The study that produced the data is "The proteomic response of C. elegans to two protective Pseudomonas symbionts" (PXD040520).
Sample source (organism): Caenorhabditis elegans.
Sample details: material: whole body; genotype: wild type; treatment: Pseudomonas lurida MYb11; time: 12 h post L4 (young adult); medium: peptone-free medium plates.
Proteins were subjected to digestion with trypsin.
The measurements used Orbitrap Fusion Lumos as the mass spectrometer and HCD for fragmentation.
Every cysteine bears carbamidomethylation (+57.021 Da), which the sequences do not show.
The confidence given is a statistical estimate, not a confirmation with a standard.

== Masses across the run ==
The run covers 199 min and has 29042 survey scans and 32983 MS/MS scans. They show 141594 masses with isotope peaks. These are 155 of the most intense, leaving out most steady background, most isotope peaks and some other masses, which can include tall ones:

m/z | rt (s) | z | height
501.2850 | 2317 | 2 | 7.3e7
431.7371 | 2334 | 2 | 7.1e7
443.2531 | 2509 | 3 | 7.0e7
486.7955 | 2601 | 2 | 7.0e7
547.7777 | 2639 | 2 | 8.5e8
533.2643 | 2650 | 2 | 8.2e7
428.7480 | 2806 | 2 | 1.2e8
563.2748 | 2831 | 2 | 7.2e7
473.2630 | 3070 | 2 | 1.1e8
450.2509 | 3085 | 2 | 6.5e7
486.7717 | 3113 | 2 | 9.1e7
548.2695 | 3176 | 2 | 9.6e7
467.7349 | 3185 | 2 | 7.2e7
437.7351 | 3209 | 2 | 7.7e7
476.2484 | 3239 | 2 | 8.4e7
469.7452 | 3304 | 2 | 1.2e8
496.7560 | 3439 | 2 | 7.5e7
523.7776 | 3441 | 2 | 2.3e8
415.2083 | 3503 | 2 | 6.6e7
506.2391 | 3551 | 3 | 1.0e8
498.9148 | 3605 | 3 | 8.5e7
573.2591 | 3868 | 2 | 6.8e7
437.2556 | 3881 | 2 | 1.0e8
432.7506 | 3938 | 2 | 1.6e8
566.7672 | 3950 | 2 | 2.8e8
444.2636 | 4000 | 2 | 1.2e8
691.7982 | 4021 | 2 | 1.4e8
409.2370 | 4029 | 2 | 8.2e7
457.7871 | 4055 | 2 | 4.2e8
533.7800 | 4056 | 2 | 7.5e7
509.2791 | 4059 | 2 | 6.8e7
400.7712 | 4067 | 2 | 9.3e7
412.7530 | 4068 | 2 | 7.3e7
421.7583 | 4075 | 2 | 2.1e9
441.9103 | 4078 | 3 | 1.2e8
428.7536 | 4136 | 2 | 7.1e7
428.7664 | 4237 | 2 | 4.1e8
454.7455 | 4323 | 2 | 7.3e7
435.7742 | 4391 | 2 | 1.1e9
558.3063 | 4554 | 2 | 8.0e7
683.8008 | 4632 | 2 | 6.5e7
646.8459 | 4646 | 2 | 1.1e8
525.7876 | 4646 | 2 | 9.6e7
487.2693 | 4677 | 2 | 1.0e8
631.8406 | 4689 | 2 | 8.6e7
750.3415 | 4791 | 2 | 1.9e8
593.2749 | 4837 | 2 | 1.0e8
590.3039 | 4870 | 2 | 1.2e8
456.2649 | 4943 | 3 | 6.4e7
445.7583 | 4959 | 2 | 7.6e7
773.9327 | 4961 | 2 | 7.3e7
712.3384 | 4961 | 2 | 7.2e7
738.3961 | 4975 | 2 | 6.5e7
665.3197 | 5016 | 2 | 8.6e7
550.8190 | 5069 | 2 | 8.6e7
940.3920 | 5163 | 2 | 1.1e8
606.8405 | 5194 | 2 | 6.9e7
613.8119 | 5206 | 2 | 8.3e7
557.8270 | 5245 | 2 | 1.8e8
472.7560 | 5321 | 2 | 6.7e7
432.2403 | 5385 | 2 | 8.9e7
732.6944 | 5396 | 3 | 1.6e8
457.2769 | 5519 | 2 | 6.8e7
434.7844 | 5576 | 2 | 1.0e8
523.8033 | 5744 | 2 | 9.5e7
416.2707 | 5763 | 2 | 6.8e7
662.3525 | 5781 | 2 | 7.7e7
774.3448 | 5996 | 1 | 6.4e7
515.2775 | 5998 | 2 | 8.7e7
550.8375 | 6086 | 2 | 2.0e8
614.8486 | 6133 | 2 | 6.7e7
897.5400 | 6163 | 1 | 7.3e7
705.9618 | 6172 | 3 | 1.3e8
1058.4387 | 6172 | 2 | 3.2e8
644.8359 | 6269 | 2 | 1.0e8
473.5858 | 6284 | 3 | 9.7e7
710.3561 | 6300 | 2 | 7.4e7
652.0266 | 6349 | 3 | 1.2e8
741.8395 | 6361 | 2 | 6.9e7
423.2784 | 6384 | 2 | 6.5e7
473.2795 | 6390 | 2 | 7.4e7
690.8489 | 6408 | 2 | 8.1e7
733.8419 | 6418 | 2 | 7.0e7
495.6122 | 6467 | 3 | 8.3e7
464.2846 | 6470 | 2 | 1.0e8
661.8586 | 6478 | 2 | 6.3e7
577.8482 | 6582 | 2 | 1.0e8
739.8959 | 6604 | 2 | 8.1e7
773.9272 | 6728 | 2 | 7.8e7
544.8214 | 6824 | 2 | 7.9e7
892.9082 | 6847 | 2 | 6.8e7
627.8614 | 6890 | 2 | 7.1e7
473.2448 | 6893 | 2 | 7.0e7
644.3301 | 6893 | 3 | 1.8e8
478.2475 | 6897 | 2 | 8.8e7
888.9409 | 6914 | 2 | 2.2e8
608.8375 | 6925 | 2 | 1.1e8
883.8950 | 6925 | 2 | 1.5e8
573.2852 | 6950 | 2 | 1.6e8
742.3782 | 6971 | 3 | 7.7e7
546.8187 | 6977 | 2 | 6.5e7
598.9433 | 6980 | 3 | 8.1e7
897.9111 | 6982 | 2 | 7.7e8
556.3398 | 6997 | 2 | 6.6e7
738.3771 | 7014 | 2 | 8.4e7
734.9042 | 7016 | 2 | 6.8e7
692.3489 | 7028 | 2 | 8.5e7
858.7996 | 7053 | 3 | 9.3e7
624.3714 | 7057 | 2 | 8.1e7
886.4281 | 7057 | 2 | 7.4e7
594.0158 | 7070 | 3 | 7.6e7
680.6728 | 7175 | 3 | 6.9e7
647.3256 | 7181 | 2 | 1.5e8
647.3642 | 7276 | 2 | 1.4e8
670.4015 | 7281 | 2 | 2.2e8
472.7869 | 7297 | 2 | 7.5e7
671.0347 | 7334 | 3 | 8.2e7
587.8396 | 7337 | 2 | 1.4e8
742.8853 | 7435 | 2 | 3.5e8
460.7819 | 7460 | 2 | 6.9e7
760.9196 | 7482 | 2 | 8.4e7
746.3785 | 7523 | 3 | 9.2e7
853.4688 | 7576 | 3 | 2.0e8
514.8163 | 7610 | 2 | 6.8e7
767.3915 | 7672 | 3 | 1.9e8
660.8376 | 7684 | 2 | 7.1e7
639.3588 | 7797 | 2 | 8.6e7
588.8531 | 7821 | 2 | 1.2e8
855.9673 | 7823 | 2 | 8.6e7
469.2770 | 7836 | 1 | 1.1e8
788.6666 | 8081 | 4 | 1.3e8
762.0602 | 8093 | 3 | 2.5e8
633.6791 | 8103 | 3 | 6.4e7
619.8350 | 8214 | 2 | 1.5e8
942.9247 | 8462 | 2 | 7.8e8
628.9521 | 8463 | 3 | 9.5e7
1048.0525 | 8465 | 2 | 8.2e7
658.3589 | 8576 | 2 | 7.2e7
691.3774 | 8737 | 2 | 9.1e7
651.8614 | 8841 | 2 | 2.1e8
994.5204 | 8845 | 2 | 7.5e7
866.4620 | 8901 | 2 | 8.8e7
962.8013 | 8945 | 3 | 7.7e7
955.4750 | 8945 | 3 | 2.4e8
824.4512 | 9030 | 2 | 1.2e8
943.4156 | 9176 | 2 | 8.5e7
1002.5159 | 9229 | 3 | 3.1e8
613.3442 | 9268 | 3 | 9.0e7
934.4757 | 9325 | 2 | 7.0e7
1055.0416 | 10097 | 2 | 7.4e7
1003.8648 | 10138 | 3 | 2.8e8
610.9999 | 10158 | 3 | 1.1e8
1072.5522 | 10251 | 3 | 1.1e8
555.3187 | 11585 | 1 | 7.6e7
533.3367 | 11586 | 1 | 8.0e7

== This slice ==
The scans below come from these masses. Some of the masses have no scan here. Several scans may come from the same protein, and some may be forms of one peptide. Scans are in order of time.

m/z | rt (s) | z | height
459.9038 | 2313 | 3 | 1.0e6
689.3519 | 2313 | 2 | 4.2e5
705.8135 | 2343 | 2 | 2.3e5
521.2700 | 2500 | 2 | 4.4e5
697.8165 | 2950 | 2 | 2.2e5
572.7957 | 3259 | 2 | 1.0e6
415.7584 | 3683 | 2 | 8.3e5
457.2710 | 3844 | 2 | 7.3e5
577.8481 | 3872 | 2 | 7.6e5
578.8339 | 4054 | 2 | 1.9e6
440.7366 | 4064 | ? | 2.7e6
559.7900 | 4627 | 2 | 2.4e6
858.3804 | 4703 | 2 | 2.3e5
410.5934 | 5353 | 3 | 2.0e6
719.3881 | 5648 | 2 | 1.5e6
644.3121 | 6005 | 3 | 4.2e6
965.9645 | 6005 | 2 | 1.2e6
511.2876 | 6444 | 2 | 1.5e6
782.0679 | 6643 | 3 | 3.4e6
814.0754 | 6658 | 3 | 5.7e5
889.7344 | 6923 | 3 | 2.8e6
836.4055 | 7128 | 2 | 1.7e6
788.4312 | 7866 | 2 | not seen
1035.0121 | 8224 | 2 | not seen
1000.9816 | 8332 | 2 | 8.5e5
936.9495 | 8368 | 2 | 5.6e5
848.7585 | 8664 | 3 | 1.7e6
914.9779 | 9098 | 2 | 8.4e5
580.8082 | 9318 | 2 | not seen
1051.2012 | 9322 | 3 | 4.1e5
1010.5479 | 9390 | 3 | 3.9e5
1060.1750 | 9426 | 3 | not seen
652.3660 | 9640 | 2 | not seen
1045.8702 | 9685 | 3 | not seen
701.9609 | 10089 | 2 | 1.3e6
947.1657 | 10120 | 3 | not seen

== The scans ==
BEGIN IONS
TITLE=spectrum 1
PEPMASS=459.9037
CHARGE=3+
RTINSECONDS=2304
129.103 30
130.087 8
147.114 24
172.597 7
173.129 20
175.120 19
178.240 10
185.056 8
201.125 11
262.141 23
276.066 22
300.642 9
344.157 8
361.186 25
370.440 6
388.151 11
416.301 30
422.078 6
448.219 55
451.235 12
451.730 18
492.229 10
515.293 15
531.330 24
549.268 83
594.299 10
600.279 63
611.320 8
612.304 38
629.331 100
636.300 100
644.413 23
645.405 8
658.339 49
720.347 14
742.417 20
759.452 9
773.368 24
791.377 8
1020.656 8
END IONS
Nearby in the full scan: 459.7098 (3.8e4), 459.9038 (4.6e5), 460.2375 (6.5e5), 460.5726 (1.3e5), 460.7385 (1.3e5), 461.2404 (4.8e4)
Match: KLSGENISTSGER (very strong, 99%)
Marked peaks: 175.120 [y1 +R] | 361.186 [y3 +GE] | 448.219 [y4 +S] | 549.268 [y5 +T] | 636.300 [y6 +S] | 629.331 [b6] | 742.417 [b7 +I] | 344.157 [y3-NH3] | 611.320 [b6-H2O] | 612.304 [b6-NH3] | 173.129 [internal LS-CO] | 201.125 [internal LS] | 388.151 [internal SGEN]

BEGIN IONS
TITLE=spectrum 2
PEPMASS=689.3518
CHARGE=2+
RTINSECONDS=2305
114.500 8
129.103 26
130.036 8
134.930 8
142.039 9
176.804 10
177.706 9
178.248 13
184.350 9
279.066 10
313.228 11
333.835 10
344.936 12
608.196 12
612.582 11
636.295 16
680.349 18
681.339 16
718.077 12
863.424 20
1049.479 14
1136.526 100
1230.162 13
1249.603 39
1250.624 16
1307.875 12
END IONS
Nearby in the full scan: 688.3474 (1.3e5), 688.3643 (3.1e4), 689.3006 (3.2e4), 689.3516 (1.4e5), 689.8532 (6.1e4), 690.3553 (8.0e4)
Match: KLSGENISTSGER (strong, 90%)
Marked peaks: 636.295 [y6] | 863.424 [y8 +NI] | 1049.479 [y10 +GE] | 1136.526 [y11 +S] | 1249.603 [y12 +L] | 680.349 [precursor-H2O++]

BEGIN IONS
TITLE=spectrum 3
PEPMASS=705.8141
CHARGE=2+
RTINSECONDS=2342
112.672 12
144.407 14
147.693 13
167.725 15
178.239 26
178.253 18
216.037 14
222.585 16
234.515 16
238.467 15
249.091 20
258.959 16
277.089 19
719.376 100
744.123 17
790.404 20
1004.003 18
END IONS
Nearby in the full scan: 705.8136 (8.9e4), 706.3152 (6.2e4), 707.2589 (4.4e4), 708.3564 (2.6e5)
Match: M(+15.99)ETNEAPPTYNK (strong, 90%)
Marked peaks: 719.376 [y6] | 790.404 [y7 +A] | 277.089 [b2 +M(+15.99)E] | 249.091 [a2]

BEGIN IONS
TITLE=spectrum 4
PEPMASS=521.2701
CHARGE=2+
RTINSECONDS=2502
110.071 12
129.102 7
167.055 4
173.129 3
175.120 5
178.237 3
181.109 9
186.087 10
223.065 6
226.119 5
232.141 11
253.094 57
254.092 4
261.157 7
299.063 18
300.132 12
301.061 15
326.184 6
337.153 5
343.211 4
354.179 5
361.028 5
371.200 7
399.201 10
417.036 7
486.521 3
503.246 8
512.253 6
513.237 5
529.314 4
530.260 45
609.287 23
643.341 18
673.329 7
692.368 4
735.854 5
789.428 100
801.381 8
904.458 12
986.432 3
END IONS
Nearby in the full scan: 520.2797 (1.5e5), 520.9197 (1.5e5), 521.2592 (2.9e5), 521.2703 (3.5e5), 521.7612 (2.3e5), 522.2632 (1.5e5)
Match: ANNVIPGDNK (very strong, 99%)
Marked peaks: 261.157 [y2 +NK] | 530.260 [y5 +PGD] | 643.341 [y6 +I] | 186.087 [b2 +AN] | 300.132 [b3 +N] | 399.201 [b4 +V] | 129.102 [y1-H2O] | 512.253 [y5-H2O] | 513.237 [y5-NH3]

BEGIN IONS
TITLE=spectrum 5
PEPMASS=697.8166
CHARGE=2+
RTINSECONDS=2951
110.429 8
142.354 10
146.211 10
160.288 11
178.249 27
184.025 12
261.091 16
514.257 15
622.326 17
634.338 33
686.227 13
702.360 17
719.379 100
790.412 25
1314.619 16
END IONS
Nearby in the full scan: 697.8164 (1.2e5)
Against scan 3, the neutral mass is about 16.00 Da lighter. Shared peaks include scan 3's y6 and y7. Shifted by that mass: that scan's b2 to 261.091.
Match: METNEAPPTYNK (strong, 90%)
Marked peaks: 622.326 [y5] | 719.379 [y6 +P] | 790.412 [y7 +A] | 261.091 [b2 +ME]

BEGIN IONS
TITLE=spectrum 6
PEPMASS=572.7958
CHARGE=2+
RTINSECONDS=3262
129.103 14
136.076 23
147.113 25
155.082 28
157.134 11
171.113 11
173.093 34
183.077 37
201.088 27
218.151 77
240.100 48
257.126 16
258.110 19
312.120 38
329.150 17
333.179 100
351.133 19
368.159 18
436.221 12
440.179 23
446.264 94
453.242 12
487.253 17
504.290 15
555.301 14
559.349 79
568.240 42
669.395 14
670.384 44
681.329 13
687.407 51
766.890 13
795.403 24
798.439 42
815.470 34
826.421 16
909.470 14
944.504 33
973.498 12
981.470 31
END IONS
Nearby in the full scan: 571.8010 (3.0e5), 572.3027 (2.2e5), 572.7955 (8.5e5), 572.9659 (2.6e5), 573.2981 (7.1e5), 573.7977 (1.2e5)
Match: EAEQQIIDAK (very strong, 99%)
Marked peaks: 147.113 [y1 +K] | 218.151 [y2 +A] | 333.179 [y3 +D] | 446.264 [y4 +I] | 559.349 [y5 +I] | 687.407 [y6 +Q] | 815.470 [y7 +Q] | 944.504 [y8 +E] | 201.088 [b2 +EA] | 129.103 [y1-H2O] | 669.395 [y6-H2O] | 670.384 [y6-NH3] | 798.439 [y7-NH3] | 183.077 [b2-H2O] | 312.120 [b3-H2O] | 440.179 [b4-H2O] | 568.240 [b5-H2O] | 681.329 [b6-H2O] | 173.093 [a2] | 240.100 [internal EQ-H2O] | 257.126 [internal QQ] | 258.110 [internal EQ] | 329.150 [internal AEQ]

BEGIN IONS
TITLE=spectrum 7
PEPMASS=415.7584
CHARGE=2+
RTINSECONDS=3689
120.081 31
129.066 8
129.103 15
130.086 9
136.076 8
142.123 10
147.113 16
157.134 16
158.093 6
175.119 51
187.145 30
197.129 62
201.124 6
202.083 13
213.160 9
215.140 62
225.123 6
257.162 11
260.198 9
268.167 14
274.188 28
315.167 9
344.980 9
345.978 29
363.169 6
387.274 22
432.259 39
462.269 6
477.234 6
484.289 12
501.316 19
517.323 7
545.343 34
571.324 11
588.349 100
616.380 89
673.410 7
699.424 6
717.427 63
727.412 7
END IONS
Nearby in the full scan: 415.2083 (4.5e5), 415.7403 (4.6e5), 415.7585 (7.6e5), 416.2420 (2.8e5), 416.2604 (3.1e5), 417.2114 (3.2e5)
Match: ITAISAVR (very strong, 99%)
Marked peaks: 175.119 [y1 +R] | 274.188 [y2 +V] | 432.259 [y4 +SA] | 545.343 [y5 +I] | 616.380 [y6 +A] | 717.427 [y7 +T] | 215.140 [b2 +IT] | 158.093 [y1-NH3] | 257.162 [y2-NH3] | 197.129 [b2-H2O] | 268.167 [b3-H2O] | 187.145 [a2] | 201.124 [internal IS]

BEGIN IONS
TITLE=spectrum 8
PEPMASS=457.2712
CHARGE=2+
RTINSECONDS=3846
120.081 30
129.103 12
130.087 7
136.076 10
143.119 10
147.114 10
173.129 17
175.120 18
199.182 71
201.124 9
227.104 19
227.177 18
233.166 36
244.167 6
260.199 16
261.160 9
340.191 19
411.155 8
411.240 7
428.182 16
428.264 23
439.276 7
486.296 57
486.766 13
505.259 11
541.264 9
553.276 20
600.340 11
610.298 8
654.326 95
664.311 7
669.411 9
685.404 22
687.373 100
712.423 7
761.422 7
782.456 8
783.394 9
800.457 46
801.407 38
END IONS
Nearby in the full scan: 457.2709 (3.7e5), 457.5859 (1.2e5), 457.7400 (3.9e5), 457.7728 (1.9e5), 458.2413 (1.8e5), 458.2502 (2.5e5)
Match: ILSNPELK (very strong, 99%)
Marked peaks: 147.114 [y1 +K] | 260.199 [y2 +L] | 486.296 [y4 +PE] | 600.340 [y5 +N] | 687.373 [y6 +S] | 800.457 [y7 +L] | 227.177 [b2 +IL] | 129.103 [y1-H2O] | 130.087 [y1-NH3] | 199.182 [a2] | 173.129 [internal LS-CO] | 201.124 [internal LS] | 227.104 [internal PE] | 340.191 [internal PEL] | 428.182 [internal SNPE]

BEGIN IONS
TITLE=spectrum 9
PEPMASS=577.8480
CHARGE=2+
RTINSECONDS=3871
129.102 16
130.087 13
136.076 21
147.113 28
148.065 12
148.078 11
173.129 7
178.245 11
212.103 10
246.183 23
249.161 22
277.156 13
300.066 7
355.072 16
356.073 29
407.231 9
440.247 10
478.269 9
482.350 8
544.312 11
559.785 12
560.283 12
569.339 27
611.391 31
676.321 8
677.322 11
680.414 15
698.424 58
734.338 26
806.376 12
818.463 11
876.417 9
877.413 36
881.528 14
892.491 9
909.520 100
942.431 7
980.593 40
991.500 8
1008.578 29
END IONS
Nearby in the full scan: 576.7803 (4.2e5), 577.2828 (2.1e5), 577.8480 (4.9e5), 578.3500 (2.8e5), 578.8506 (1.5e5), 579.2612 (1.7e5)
Match: RLIVESPNVK (very strong, 99%)
Marked peaks: 147.113 [y1 +K] | 246.183 [y2 +V] | 544.312 [y5 +SPN] | 482.350 [b4] | 611.391 [b5 +E] | 698.424 [b6 +S] | 909.520 [b8 +PN] | 129.102 [y1-H2O] | 130.087 [y1-NH3] | 680.414 [b6-H2O] | 892.491 [b8-NH3] | 881.528 [a8] | 569.339 [precursor-NH3++] | 212.103 [internal PN]

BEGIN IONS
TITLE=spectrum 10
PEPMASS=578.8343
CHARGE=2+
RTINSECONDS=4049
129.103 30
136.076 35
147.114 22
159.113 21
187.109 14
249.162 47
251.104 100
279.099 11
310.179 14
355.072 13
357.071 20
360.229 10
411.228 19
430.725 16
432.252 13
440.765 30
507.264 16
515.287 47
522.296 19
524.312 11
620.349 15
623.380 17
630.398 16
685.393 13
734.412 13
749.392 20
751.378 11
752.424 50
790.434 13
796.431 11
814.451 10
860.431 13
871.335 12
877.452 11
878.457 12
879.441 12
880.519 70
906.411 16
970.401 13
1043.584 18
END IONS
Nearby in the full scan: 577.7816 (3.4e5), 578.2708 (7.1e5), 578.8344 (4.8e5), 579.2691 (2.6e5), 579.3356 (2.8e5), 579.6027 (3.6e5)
Match: LYKEVITYK (very strong, 99%)
Marked peaks: 147.114 [y1 +K] | 310.179 [y2 +Y] | 411.228 [y3 +T] | 524.312 [y4 +I] | 623.380 [y5 +V] | 752.424 [y6 +E] | 880.519 [y7 +K] | 440.765 [y7++] | 1043.584 [y8 +Y] | 522.296 [y8++] | 129.103 [y1-H2O] | 734.412 [y6-H2O] | 432.252 [y7-NH3++] | 249.162 [a2] | 136.076 [Imm-Y]
Probably mixed in: DYQELM(+15.99)NVK, charge 2, m/z 578.27; its peaks: 279.099 [b2] | 360.229 [y3] | 507.264 [y4] | 620.349 [y5] | 749.392 [y6] | 877.452 [y7]

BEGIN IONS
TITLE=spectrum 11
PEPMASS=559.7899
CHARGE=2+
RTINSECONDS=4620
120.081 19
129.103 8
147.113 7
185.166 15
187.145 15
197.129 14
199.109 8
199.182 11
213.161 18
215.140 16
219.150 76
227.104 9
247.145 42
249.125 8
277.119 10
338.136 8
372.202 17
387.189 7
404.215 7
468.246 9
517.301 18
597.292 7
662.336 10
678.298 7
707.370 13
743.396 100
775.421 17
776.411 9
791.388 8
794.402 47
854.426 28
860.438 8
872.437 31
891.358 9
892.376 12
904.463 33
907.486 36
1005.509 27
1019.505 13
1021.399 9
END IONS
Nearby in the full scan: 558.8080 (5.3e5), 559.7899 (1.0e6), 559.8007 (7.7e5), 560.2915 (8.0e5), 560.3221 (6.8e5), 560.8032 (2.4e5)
Match: VFEPELQEK (very strong, 99%)
Marked peaks: 147.113 [y1 +K] | 404.215 [y3 +QE] | 517.301 [y4 +L] | 743.396 [y6 +PE] | 372.202 [y6++] | 872.437 [y7 +E] | 1019.505 [y8 +F] | 247.145 [b2 +VF] | 129.103 [y1-H2O] | 387.189 [y3-NH3] | 854.426 [y7-H2O] | 219.150 [a2] | 199.109 [internal EP-CO] | 227.104 [internal EP] | 249.125 [internal FE-CO] | 277.119 [internal FE] | 468.246 [internal PELQ] | 597.292 [internal PELQE] | 120.081 [Imm-F]
Probably mixed in: ITELEESIGK, charge 2, m/z 559.80; its peaks: 215.140 [b2] | 662.336 [y6] | 775.421 [y7] | 904.463 [y8] | 1005.509 [y9]

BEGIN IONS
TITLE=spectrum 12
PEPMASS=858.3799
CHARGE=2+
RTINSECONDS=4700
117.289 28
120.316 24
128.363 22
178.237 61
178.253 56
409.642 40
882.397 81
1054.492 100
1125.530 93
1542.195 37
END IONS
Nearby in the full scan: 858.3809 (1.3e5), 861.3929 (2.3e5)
Match: DAM(+15.99)SGLATAGDSAGSFNK (weak, 60%); alternatively none of these (weak, 40%)
Marked peaks: 882.397 [y9] | 1054.492 [y11 +TA] | 1125.530 [y12 +A]

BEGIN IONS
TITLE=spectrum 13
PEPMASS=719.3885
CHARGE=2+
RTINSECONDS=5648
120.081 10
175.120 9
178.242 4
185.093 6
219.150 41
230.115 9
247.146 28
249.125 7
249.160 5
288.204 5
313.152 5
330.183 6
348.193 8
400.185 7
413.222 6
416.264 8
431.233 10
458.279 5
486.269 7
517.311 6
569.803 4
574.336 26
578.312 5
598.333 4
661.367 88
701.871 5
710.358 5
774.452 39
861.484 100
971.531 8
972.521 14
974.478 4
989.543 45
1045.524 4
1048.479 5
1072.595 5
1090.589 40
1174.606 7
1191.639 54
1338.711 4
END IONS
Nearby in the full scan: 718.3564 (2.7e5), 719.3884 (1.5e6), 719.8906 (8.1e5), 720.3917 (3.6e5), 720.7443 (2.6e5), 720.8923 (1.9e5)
Match: VFTTQSISGTGALR (very strong, 99%)
Marked peaks: 175.120 [y1 +R] | 288.204 [y2 +L] | 416.264 [y4 +GA] | 517.311 [y5 +T] | 574.336 [y6 +G] | 661.367 [y7 +S] | 774.452 [y8 +I] | 861.484 [y9 +S] | 989.543 [y10 +Q] | 1090.589 [y11 +T] | 1191.639 [y12 +T] | 1338.711 [y13 +F] | 247.146 [b2 +VF] | 348.193 [b3 +T] | 971.531 [y10-H2O] | 972.521 [y10-NH3] | 486.269 [y10-H2O++] | 1174.606 [y12-NH3] | 330.183 [b3-H2O] | 431.233 [b4-H2O] | 219.150 [a2] | 230.115 [internal TQ] | 249.125 [internal FT] | 120.081 [Imm-F]

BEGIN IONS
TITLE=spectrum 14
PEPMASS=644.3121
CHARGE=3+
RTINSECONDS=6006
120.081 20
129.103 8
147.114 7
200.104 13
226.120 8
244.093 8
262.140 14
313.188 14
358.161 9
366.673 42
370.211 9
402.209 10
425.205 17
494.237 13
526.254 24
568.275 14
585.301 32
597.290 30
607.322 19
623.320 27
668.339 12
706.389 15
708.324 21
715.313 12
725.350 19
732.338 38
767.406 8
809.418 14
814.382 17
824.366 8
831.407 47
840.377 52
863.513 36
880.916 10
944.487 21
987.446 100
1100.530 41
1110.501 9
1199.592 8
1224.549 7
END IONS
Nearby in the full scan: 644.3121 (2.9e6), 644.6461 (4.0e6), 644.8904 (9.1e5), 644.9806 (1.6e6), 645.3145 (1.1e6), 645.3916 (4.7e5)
Match: DKLNNM(+15.99)VLFDQATYDK (very strong, 99%)
Marked peaks: 147.114 [y1 +K] | 262.140 [y2 +D] | 425.205 [y3 +Y] | 526.254 [y4 +T] | 597.290 [y5 +A] | 725.350 [y6 +Q] | 840.377 [y7 +D] | 987.446 [y8 +F] | 1100.530 [y9 +L] | 1199.592 [y10 +V] | 585.301 [b5] | 732.338 [b6 +M(+15.99)] | 366.673 [b6++] | 831.407 [b7 +V] | 944.487 [b8 +L] | 129.103 [y1-H2O] | 708.324 [y6-NH3] | 226.120 [b2-H2O] | 568.275 [b5-NH3] | 668.339 [b6-CH4SO] | 715.313 [b6-NH3] | 358.161 [b6-NH3++] | 767.406 [b7-CH4SO] | 814.382 [b7-NH3] | 200.104 [internal QA] | 244.093 [internal DQ] | 120.081 [Imm-F]

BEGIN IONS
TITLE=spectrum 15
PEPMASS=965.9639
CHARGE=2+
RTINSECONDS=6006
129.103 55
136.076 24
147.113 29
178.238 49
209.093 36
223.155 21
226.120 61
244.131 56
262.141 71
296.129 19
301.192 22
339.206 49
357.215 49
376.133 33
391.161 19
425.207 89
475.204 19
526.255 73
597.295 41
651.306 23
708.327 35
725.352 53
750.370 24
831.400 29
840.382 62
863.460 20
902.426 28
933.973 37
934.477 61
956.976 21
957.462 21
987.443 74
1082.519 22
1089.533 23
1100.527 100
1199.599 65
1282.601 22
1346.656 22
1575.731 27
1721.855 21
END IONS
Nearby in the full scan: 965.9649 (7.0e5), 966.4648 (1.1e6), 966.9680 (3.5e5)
Same neutral mass as scan 14, at another charge and at about the same time. Shared peaks include that scan's y3, y4, y5, y6, y7, y8, y9 and y10.
Match: DKLNNM(+15.99)VLFDQATYDK (very strong, 99%)
Marked peaks: 147.113 [y1 +K] | 262.141 [y2 +D] | 425.207 [y3 +Y] | 526.255 [y4 +T] | 597.295 [y5 +A] | 725.352 [y6 +Q] | 840.382 [y7 +D] | 987.443 [y8 +F] | 1100.527 [y9 +L] | 1199.599 [y10 +V] | 1346.656 [y11 +M(+15.99)] | 244.131 [b2 +DK] | 357.215 [b3 +L] | 831.400 [b7] | 129.103 [y1-H2O] | 708.327 [y6-NH3] | 1082.519 [y9-H2O] | 226.120 [b2-H2O] | 339.206 [b3-H2O] | 933.973 [precursor-CH4SO++] | 956.976 [precursor-H2O++] | 957.462 [precursor-NH3++] | 376.133 [internal NNM(+15.99)] | 391.161 [internal FDQ] | 475.204 [internal NNM(+15.99)V] | 136.076 [Imm-Y] | 934.477 [precursor-CH4SO++ isotope]

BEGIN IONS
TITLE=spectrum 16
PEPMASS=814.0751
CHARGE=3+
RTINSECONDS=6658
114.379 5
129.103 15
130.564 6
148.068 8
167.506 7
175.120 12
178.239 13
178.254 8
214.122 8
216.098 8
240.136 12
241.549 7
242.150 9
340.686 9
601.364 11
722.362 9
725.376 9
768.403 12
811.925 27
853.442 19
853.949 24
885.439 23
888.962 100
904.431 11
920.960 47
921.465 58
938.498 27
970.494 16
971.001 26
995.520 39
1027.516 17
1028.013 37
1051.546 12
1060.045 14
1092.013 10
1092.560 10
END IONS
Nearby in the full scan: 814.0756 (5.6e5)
Match: GSLQNVAM(+15.99)SSSCPRPISSLIYR isolated at M+1 (strong, 90%)
Marked peaks: 175.120 [y1 +R] | 601.364 [y10++] | 768.403 [y13++ +SSC] | 811.925 [y14++ +S] | 885.439 [y15++ +M(+15.99)] | 920.960 [y16++ +A] | 970.494 [y17++ +V] | 1027.516 [y18++ +N] | 904.431 [b9] | 853.442 [y15-CH4SO++] | 888.962 [y16-CH4SO++] | 938.498 [y17-CH4SO++] | 995.520 [y18-CH4SO++] | 240.136 [b3-H2O] | 853.949 [y15-CH4SO++ isotope] | 921.465 [y16++ isotope] | 971.001 [y17++ isotope] | 1028.013 [y18++ isotope]

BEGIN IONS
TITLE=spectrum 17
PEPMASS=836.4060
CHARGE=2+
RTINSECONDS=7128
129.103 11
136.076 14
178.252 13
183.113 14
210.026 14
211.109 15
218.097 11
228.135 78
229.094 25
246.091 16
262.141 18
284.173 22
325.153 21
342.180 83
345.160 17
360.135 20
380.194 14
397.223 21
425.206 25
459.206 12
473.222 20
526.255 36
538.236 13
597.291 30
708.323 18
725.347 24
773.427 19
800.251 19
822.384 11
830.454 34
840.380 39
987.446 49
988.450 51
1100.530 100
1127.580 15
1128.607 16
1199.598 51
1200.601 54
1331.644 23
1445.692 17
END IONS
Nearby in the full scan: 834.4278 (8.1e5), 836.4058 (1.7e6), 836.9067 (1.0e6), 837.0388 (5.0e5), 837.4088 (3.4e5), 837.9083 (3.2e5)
Relative to scan 15, the neutral mass is about 259.12 Da lighter. Shared peaks include scan 15's y3, y4, y5, y6, y7, y8, y9 and y10.
Match: LNNMVLFDQATYDK (very strong, 99%)
Marked peaks: 262.141 [y2 +DK] | 425.206 [y3 +Y] | 526.255 [y4 +T] | 597.291 [y5 +A] | 725.347 [y6 +Q] | 840.380 [y7 +D] | 987.446 [y8 +F] | 1100.530 [y9 +L] | 1199.598 [y10 +V] | 228.135 [b2 +LN] | 342.180 [b3 +N] | 473.222 [b4 +M] | 129.103 [y1-H2O] | 708.323 [y6-NH3] | 211.109 [b2-NH3] | 325.153 [b3-NH3] | 218.097 [internal NM-CO] | 229.094 [internal NN] | 246.091 [internal NM] | 345.160 [internal NMV] | 360.135 [internal NNM] | 459.206 [internal NNMV] | 136.076 [Imm-Y] | 988.450 [y8 isotope] | 1200.601 [y10 isotope]

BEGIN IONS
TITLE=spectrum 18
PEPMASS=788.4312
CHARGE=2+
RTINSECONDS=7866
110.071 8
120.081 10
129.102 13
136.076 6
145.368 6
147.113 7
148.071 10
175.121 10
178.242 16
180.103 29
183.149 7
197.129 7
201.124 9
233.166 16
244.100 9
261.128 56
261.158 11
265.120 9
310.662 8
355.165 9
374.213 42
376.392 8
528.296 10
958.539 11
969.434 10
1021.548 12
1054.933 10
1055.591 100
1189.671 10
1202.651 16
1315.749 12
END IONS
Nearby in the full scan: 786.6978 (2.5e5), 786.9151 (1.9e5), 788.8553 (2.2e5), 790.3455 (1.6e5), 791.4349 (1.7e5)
Match: LM(+15.99)LFPAANSLNQLK (strong, 90%)
Marked peaks: 147.113 [y1 +K] | 958.539 [y9] | 1055.591 [y10 +P] | 528.296 [y10++] | 1202.651 [y11 +F] | 1315.749 [y12 +L] | 261.128 [b2 +LM(+15.99)] | 374.213 [b3 +L] | 129.102 [y1-H2O] | 197.129 [b2-CH4SO] | 201.124 [internal SL] | 120.081 [Imm-F]

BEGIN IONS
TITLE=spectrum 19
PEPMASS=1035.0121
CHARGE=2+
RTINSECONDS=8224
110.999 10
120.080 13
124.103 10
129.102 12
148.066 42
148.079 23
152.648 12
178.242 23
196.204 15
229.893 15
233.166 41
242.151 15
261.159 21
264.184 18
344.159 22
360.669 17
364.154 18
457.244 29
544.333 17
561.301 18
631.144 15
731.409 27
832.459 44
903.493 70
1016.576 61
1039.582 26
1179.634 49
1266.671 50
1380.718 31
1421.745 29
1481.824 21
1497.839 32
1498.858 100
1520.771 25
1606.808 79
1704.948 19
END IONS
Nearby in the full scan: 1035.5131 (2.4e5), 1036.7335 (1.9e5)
Match: FLSDPENSYLATGLSGELR (very strong, 99%)
Marked peaks: 561.301 [y5] | 731.409 [y7 +GL] | 832.459 [y8 +T] | 903.493 [y9 +A] | 1016.576 [y10 +L] | 1179.634 [y11 +Y] | 1266.671 [y12 +S] | 1380.718 [y13 +N] | 1606.808 [y15 +PE] | 261.159 [b2 +FL] | 457.244 [y4-NH3] | 233.166 [a2] | 120.080 [Imm-F]

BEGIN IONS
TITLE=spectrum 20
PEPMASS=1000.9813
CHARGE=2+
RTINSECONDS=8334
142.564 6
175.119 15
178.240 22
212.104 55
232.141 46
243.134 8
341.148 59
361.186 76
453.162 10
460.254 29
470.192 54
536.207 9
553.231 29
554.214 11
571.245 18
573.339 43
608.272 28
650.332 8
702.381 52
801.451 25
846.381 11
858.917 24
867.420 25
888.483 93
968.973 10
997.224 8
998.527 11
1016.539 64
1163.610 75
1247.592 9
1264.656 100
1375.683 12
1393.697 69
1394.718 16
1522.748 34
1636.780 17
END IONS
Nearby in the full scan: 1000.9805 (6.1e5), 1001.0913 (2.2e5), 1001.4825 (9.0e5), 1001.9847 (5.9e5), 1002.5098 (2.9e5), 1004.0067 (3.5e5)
Match: (-17.03)-QGVPNEETFQSVELVEGR (very strong, 99%)
Marked peaks: 175.119 [y1 +R] | 232.141 [y2 +G] | 361.186 [y3 +E] | 460.254 [y4 +V] | 573.339 [y5 +L] | 702.381 [y6 +E] | 801.451 [y7 +V] | 888.483 [y8 +S] | 1016.539 [y9 +Q] | 1163.610 [y10 +F] | 1264.656 [y11 +T] | 1393.697 [y12 +E] | 1522.748 [y13 +E] | 1636.780 [y14 +N] | 867.420 [y15++ +P] | 608.272 [b6] | 998.527 [y9-H2O] | 1375.683 [y12-H2O] | 858.917 [y15-NH3++] | 212.104 [internal PN] | 243.134 [internal EL] | 341.148 [internal PNE] | 470.192 [internal PNEE]

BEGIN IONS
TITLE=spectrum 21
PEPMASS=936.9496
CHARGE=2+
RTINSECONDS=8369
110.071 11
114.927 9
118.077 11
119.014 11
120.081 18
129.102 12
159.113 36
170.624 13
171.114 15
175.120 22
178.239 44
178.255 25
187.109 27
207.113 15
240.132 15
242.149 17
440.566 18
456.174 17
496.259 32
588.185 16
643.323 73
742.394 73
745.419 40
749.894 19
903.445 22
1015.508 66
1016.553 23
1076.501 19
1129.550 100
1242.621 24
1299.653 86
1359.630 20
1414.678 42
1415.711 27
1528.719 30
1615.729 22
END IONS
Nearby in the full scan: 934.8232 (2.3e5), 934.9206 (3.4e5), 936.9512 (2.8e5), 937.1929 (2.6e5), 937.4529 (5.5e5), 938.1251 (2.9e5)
Match: SVASNDGLNCIVFSFSR (very strong, 99%)
Marked peaks: 175.120 [y1 +R] | 496.259 [y4 +SFS] | 643.323 [y5 +F] | 742.394 [y6 +V] | 1015.508 [y8 +CI] | 1129.550 [y9 +N] | 1242.621 [y10 +L] | 1299.653 [y11 +G] | 1414.678 [y12 +D] | 1528.719 [y13 +N] | 1615.729 [y14 +S] | 187.109 [b2 +SV] | 240.132 [b3-H2O] | 1359.630 [b13-H2O] | 159.113 [a2] | 171.114 [internal VA] | 120.081 [Imm-F]

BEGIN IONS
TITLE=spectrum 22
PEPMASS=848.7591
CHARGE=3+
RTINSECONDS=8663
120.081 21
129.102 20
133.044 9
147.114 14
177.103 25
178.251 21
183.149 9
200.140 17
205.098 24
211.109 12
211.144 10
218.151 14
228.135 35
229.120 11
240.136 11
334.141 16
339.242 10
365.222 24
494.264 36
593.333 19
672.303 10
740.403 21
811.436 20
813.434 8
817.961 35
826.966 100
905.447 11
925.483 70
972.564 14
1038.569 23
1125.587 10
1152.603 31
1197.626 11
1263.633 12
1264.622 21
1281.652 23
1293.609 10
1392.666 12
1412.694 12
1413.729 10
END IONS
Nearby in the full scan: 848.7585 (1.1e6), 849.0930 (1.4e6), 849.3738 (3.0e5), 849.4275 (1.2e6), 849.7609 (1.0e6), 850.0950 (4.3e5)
Match: VQKPISTFACMENINAFVEFAK (very strong, 99%)
Marked peaks: 147.114 [y1 +K] | 218.151 [y2 +A] | 365.222 [y3 +F] | 494.264 [y4 +E] | 593.333 [y5 +V] | 740.403 [y6 +F] | 811.436 [y7 +A] | 925.483 [y8 +N] | 1038.569 [y9 +I] | 1152.603 [y10 +N] | 1281.652 [y11 +E] | 1412.694 [y12 +M] | 228.135 [b2 +VQ] | 972.564 [b9] | 1263.633 [b11 +CM] | 1392.666 [b12 +E] | 129.102 [y1-H2O] | 1264.622 [y11-NH3] | 211.109 [b2-NH3] | 200.140 [a2] | 183.149 [internal PI-CO] | 211.144 [internal PI] | 229.120 [internal VE] | 339.242 [internal KPI] | 120.081 [Imm-F] | 133.044 [Imm-C(cam)]

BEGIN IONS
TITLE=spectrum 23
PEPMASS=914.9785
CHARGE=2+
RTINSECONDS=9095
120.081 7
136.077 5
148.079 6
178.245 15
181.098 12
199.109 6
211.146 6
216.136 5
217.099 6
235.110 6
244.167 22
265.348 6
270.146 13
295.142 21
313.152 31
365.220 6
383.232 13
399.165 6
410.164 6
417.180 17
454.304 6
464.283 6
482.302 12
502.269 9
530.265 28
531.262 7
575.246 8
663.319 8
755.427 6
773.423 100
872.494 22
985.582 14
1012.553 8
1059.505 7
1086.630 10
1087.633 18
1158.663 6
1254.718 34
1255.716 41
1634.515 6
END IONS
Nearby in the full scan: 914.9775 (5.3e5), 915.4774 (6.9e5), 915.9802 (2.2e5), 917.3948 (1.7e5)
Match: FDPTNPATLVPGFDLPK (strong, 90%)
Marked peaks: 244.167 [y2 +PK] | 773.423 [y7] | 872.494 [y8 +V] | 985.582 [y9 +L] | 1086.630 [y10 +T] | 1254.718 [y12 +PA] | 575.246 [b5] | 235.110 [a2] | 270.146 [internal PAT] | 295.142 [internal PTN-H2O] | 313.152 [internal PTN] | 383.232 [internal PATL] | 417.180 [internal PGFD] | 482.302 [internal PATLV] | 530.265 [internal PGFDL] | 120.081 [Imm-F] | 1255.716 [y12 isotope]

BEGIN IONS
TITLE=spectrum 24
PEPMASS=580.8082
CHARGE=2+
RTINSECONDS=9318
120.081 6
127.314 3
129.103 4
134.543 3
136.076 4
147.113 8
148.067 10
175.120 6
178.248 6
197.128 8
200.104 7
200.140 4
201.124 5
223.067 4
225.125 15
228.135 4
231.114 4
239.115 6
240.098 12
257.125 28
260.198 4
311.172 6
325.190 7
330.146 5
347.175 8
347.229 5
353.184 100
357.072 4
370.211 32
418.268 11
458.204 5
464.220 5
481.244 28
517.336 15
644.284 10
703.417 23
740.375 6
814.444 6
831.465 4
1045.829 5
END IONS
Match: (-17.03)-QFAQWVASIK (very strong, 99%)
Marked peaks: 147.113 [y1 +K] | 260.198 [y2 +I] | 347.229 [y3 +S] | 418.268 [y4 +A] | 517.336 [y5 +V] | 703.417 [y6 +W] | 330.146 [b3 +(-17.03)-QFA] | 458.204 [b4 +Q] | 644.284 [b5 +W] | 129.103 [y1-H2O] | 814.444 [y7-NH3] | 231.114 [a2] | 120.081 [Imm-F]

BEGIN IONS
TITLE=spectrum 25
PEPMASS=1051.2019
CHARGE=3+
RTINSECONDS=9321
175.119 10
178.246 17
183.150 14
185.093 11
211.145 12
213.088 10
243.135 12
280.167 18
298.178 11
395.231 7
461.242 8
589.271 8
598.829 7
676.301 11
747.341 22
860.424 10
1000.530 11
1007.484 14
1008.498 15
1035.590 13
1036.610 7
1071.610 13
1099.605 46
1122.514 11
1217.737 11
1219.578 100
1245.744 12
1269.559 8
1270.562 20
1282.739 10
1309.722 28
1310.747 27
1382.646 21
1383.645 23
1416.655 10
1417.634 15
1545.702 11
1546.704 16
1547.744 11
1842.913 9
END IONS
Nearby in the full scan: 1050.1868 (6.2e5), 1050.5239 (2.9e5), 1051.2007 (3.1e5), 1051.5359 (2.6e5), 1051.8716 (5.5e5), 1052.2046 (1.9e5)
Match: LRPFM(+15.99)EPIVPLPSIYYPDFIASNQGDR (very strong, 99%)
Marked peaks: 175.119 [y1 +R] | 589.271 [y5] | 676.301 [y6 +S] | 747.341 [y7 +A] | 860.424 [y8 +I] | 1007.484 [y9 +F] | 1122.514 [y10 +D] | 1219.578 [y11 +P] | 1382.646 [y12 +Y] | 1545.702 [y13 +Y] | 1000.530 [b8] | 1099.605 [b9 +V] | 598.829 [b10++ +P] | 1309.722 [b11 +L] | 1245.744 [b11-CH4SO] | 1071.610 [a9] | 183.150 [internal PI-CO] | 185.093 [internal PS] | 211.145 [internal PI] | 213.088 [internal PD] | 280.167 [internal LPS-H2O] | 298.178 [internal LPS] | 395.231 [internal PLPS] | 461.242 [internal PSIY] | 1383.645 [y12 isotope] | 1546.704 [y13 isotope]

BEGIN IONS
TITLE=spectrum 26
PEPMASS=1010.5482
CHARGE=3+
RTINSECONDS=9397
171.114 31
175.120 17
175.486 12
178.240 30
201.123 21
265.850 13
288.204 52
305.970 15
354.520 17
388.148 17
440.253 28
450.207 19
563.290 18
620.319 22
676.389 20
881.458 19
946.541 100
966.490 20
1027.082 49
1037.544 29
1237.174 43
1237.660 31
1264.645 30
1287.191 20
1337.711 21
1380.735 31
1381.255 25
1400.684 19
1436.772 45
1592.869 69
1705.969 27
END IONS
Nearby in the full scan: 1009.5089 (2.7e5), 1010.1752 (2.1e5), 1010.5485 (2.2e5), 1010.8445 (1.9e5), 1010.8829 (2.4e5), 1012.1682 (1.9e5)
Match: VAVTSVAFSDPLHIGVGTSTGQILIYDLR (strong, 90%)
Marked peaks: 175.120 [y1 +R] | 288.204 [y2 +L] | 1436.772 [y13] | 1592.869 [y15 +GV] | 1705.969 [y16 +I] | 1027.082 [y19++ +PLH] | 1237.174 [y23++] | 1380.735 [y26++ +TSV] | 171.114 [b2 +VA] | 440.253 [b5-H2O] | 201.123 [internal VT]

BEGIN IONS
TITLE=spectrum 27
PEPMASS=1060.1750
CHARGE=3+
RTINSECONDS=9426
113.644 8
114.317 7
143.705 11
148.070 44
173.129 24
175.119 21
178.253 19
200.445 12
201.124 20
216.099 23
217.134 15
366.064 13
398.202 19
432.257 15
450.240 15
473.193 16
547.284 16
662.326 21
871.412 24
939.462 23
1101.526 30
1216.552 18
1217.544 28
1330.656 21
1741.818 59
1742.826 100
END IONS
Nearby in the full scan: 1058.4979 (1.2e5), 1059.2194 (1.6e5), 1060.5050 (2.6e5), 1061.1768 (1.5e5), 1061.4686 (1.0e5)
Match: SINTFGSSWQNTIPESVIDYYLDDEKR isolated at M+1 (strong, 90%)
Marked peaks: 175.119 [y1 +R] | 432.257 [y3 +EK] | 547.284 [y4 +D] | 1101.526 [y8] | 1216.552 [y9 +D] | 1741.818 [y14] | 871.412 [y14++] | 201.124 [b2 +SI] | 398.202 [b4-H2O] | 173.129 [a2] | 1742.826 [y14 isotope]

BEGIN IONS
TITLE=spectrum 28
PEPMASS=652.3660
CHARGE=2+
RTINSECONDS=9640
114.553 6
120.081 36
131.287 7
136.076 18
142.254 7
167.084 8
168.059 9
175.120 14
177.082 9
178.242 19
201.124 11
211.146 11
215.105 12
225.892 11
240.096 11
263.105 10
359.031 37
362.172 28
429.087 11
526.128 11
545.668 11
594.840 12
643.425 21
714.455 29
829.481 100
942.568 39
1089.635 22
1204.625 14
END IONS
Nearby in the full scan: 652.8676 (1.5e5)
Match: VDFIDAIELIR (very strong, 99%)
Marked peaks: 175.120 [y1 +R] | 714.455 [y6] | 829.481 [y7 +D] | 942.568 [y8 +I] | 1089.635 [y9 +F] | 215.105 [b2 +VD] | 362.172 [b3 +F] | 263.105 [internal DF] | 120.081 [Imm-F]

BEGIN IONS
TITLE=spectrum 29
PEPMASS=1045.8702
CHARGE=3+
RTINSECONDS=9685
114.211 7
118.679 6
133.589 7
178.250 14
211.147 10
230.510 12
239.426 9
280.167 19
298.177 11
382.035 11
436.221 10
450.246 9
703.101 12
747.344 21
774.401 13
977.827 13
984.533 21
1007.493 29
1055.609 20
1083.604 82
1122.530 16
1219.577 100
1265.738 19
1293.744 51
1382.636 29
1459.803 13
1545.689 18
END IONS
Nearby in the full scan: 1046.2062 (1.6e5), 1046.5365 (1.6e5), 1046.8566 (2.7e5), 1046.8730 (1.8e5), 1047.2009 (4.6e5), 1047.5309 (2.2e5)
Compared with scan 25, this peptide measures about 16.00 Da lighter. Recurring here: that scan's y7, y9, y10, y11, y12 and y13. Shifted by that mass: that scan's b8 to 984.533, b9 to 1083.604, b11 to 1293.744.
Match: LRPFMEPIVPLPSIYYPDFIASNQGDR (strong, 90%)
Marked peaks: 747.344 [y7] | 1007.493 [y9 +FI] | 1122.530 [y10 +D] | 1219.577 [y11 +P] | 1382.636 [y12 +Y] | 1545.689 [y13 +Y] | 774.401 [b6] | 436.221 [b7++ +P] | 984.533 [b8 +I] | 1083.604 [b9 +V] | 1293.744 [b11 +PL] | 1459.803 [b13-H2O] | 1055.609 [a9] | 211.147 [internal PI] | 280.167 [internal LPS-H2O] | 298.177 [internal LPS]

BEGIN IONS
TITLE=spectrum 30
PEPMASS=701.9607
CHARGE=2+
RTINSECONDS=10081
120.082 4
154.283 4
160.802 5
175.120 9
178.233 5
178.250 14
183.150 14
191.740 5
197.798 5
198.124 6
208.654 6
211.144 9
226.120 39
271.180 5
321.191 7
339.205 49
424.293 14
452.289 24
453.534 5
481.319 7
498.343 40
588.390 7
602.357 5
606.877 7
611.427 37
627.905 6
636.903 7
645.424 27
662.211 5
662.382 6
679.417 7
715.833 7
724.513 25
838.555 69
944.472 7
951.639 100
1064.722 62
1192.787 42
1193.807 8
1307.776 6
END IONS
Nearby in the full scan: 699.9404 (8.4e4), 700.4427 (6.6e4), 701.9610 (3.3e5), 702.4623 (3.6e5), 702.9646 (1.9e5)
Match: LPQILNILPLLR (very strong, 99%)
Marked peaks: 175.120 [y1 +R] | 498.343 [y4 +PLL] | 611.427 [y5 +L] | 724.513 [y6 +I] | 838.555 [y7 +N] | 951.639 [y8 +L] | 1064.722 [y9 +I] | 1192.787 [y10 +Q] | 645.424 [y11++ +P] | 211.144 [b2 +LP] | 339.205 [b3 +Q] | 452.289 [b4 +I] | 679.417 [b6 +LN] | 271.180 [y2-NH3] | 481.319 [y4-NH3] | 636.903 [y11-NH3++] | 321.191 [b3-H2O] | 183.150 [a2] | 424.293 [a4] | 198.124 [internal PQ-CO] | 226.120 [internal PQ]

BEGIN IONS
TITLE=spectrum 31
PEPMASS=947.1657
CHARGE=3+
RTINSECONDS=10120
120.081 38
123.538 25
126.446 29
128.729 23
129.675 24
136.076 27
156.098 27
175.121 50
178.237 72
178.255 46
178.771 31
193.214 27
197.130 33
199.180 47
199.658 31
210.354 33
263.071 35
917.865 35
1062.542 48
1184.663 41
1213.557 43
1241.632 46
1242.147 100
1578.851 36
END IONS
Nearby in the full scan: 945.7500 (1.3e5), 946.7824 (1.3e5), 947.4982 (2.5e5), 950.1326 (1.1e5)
Match: not identified

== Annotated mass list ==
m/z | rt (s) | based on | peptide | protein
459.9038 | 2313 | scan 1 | KLSGENISTSGER | cpn-3
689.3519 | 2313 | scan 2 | KLSGENISTSGER | cpn-3
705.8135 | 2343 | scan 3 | M(+15.99)ETNEAPPTYNK | unc-32
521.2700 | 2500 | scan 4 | ANNVIPGDNK | inos-1
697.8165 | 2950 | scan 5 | METNEAPPTYNK | unc-32
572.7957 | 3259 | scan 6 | EAEQQIIDAK | got-2.1
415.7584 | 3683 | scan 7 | ITAISAVR | mtr-4
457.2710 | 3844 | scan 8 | ILSNPELK | got-2.1
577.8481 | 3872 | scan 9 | RLIVESPNVK | inos-1
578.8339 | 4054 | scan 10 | LYKEVITYK | rps-25
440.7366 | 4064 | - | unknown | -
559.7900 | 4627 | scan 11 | VFEPELQEK | inos-1
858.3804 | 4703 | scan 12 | DAM(+15.99)SGLATAGDSAGSFNK (uncertain) | mtr-4, if the peptide is right
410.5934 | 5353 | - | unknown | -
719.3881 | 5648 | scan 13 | VFTTQSISGTGALR | got-2.1
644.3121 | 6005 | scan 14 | DKLNNM(+15.99)VLFDQATYDK | rps-25
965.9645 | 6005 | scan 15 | DKLNNM(+15.99)VLFDQATYDK | rps-25
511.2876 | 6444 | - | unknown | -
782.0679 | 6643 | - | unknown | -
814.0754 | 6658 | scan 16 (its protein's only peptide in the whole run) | GSLQNVAM(+15.99)SSSCPRPISSLIYR isolated at M+1 | npp-25 (rests on one peptide)
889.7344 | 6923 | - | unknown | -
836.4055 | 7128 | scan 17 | LNNMVLFDQATYDK | rps-25
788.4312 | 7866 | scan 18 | LM(+15.99)LFPAANSLNQLK | eif-2bepsilon
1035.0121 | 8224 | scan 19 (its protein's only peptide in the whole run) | FLSDPENSYLATGLSGELR | nkat-3 (rests on one peptide)
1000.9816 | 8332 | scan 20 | (-17.03)-QGVPNEETFQSVELVEGR | cpn-3
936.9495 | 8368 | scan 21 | SVASNDGLNCIVFSFSR | mtr-4
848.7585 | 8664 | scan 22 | VQKPISTFACMENINAFVEFAK | cpn-3
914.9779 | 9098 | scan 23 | FDPTNPATLVPGFDLPK | mtr-4
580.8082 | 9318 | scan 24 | (-17.03)-QFAQWVASIK | mtr-4
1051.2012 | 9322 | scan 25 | LRPFM(+15.99)EPIVPLPSIYYPDFIASNQGDR | inos-1
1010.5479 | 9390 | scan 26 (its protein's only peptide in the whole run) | VAVTSVAFSDPLHIGVGTSTGQILIYDLR | nol-10 (rests on one peptide)
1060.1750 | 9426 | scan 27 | SINTFGSSWQNTIPESVIDYYLDDEKR isolated at M+1 | unc-32
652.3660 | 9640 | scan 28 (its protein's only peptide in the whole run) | VDFIDAIELIR | pri-2 (rests on one peptide)
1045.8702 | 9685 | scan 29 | LRPFMEPIVPLPSIYYPDFIASNQGDR | inos-1
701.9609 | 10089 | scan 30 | LPQILNILPLLR | mtr-4
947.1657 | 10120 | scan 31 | unknown | -

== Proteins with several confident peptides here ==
- Scans 1, 2, 20 and 22: 3 peptides of Calponin-homology (CH) domain-containing protein (cpn-3, O01542). These scans cover residues 36-48, 76-97 and 99-116 of its 142 residues.
- Scans 3, 5 and 27: 2 peptides of V-type proton ATPase 116 kDa subunit a 1 (unc-32, P30628). These scans cover residues 391-402 and 507-533 of its 905 residues.
- Scans 4, 9, 11, 25 and 29: 4 peptides of Inositol-3-phosphate synthase (inos-1, G5ED01). These scans cover residues 12-21 and 163-208 of its 525 residues.
- Scans 6, 8 and 13: 3 peptides of Aspartate aminotransferase (got-2.1, O01804). These scans cover residues 72-81, 116-129 and 319-326 of its 419 residues.
- Scans 7, 21, 23, 24 and 30: 5 peptides of mRNA transport homolog 4 (mtr-4, Q23223). These scans cover residues 277-286, 367-383, 425-436, 692-708 and 721-728 of its 1026 residues. Scan 12 may belong here too.
- Scans 10, 14, 15 and 17: 3 peptides of Small ribosomal subunit protein eS25 (rps-25, P52821). These scans cover residues 38-62 of its 117 residues.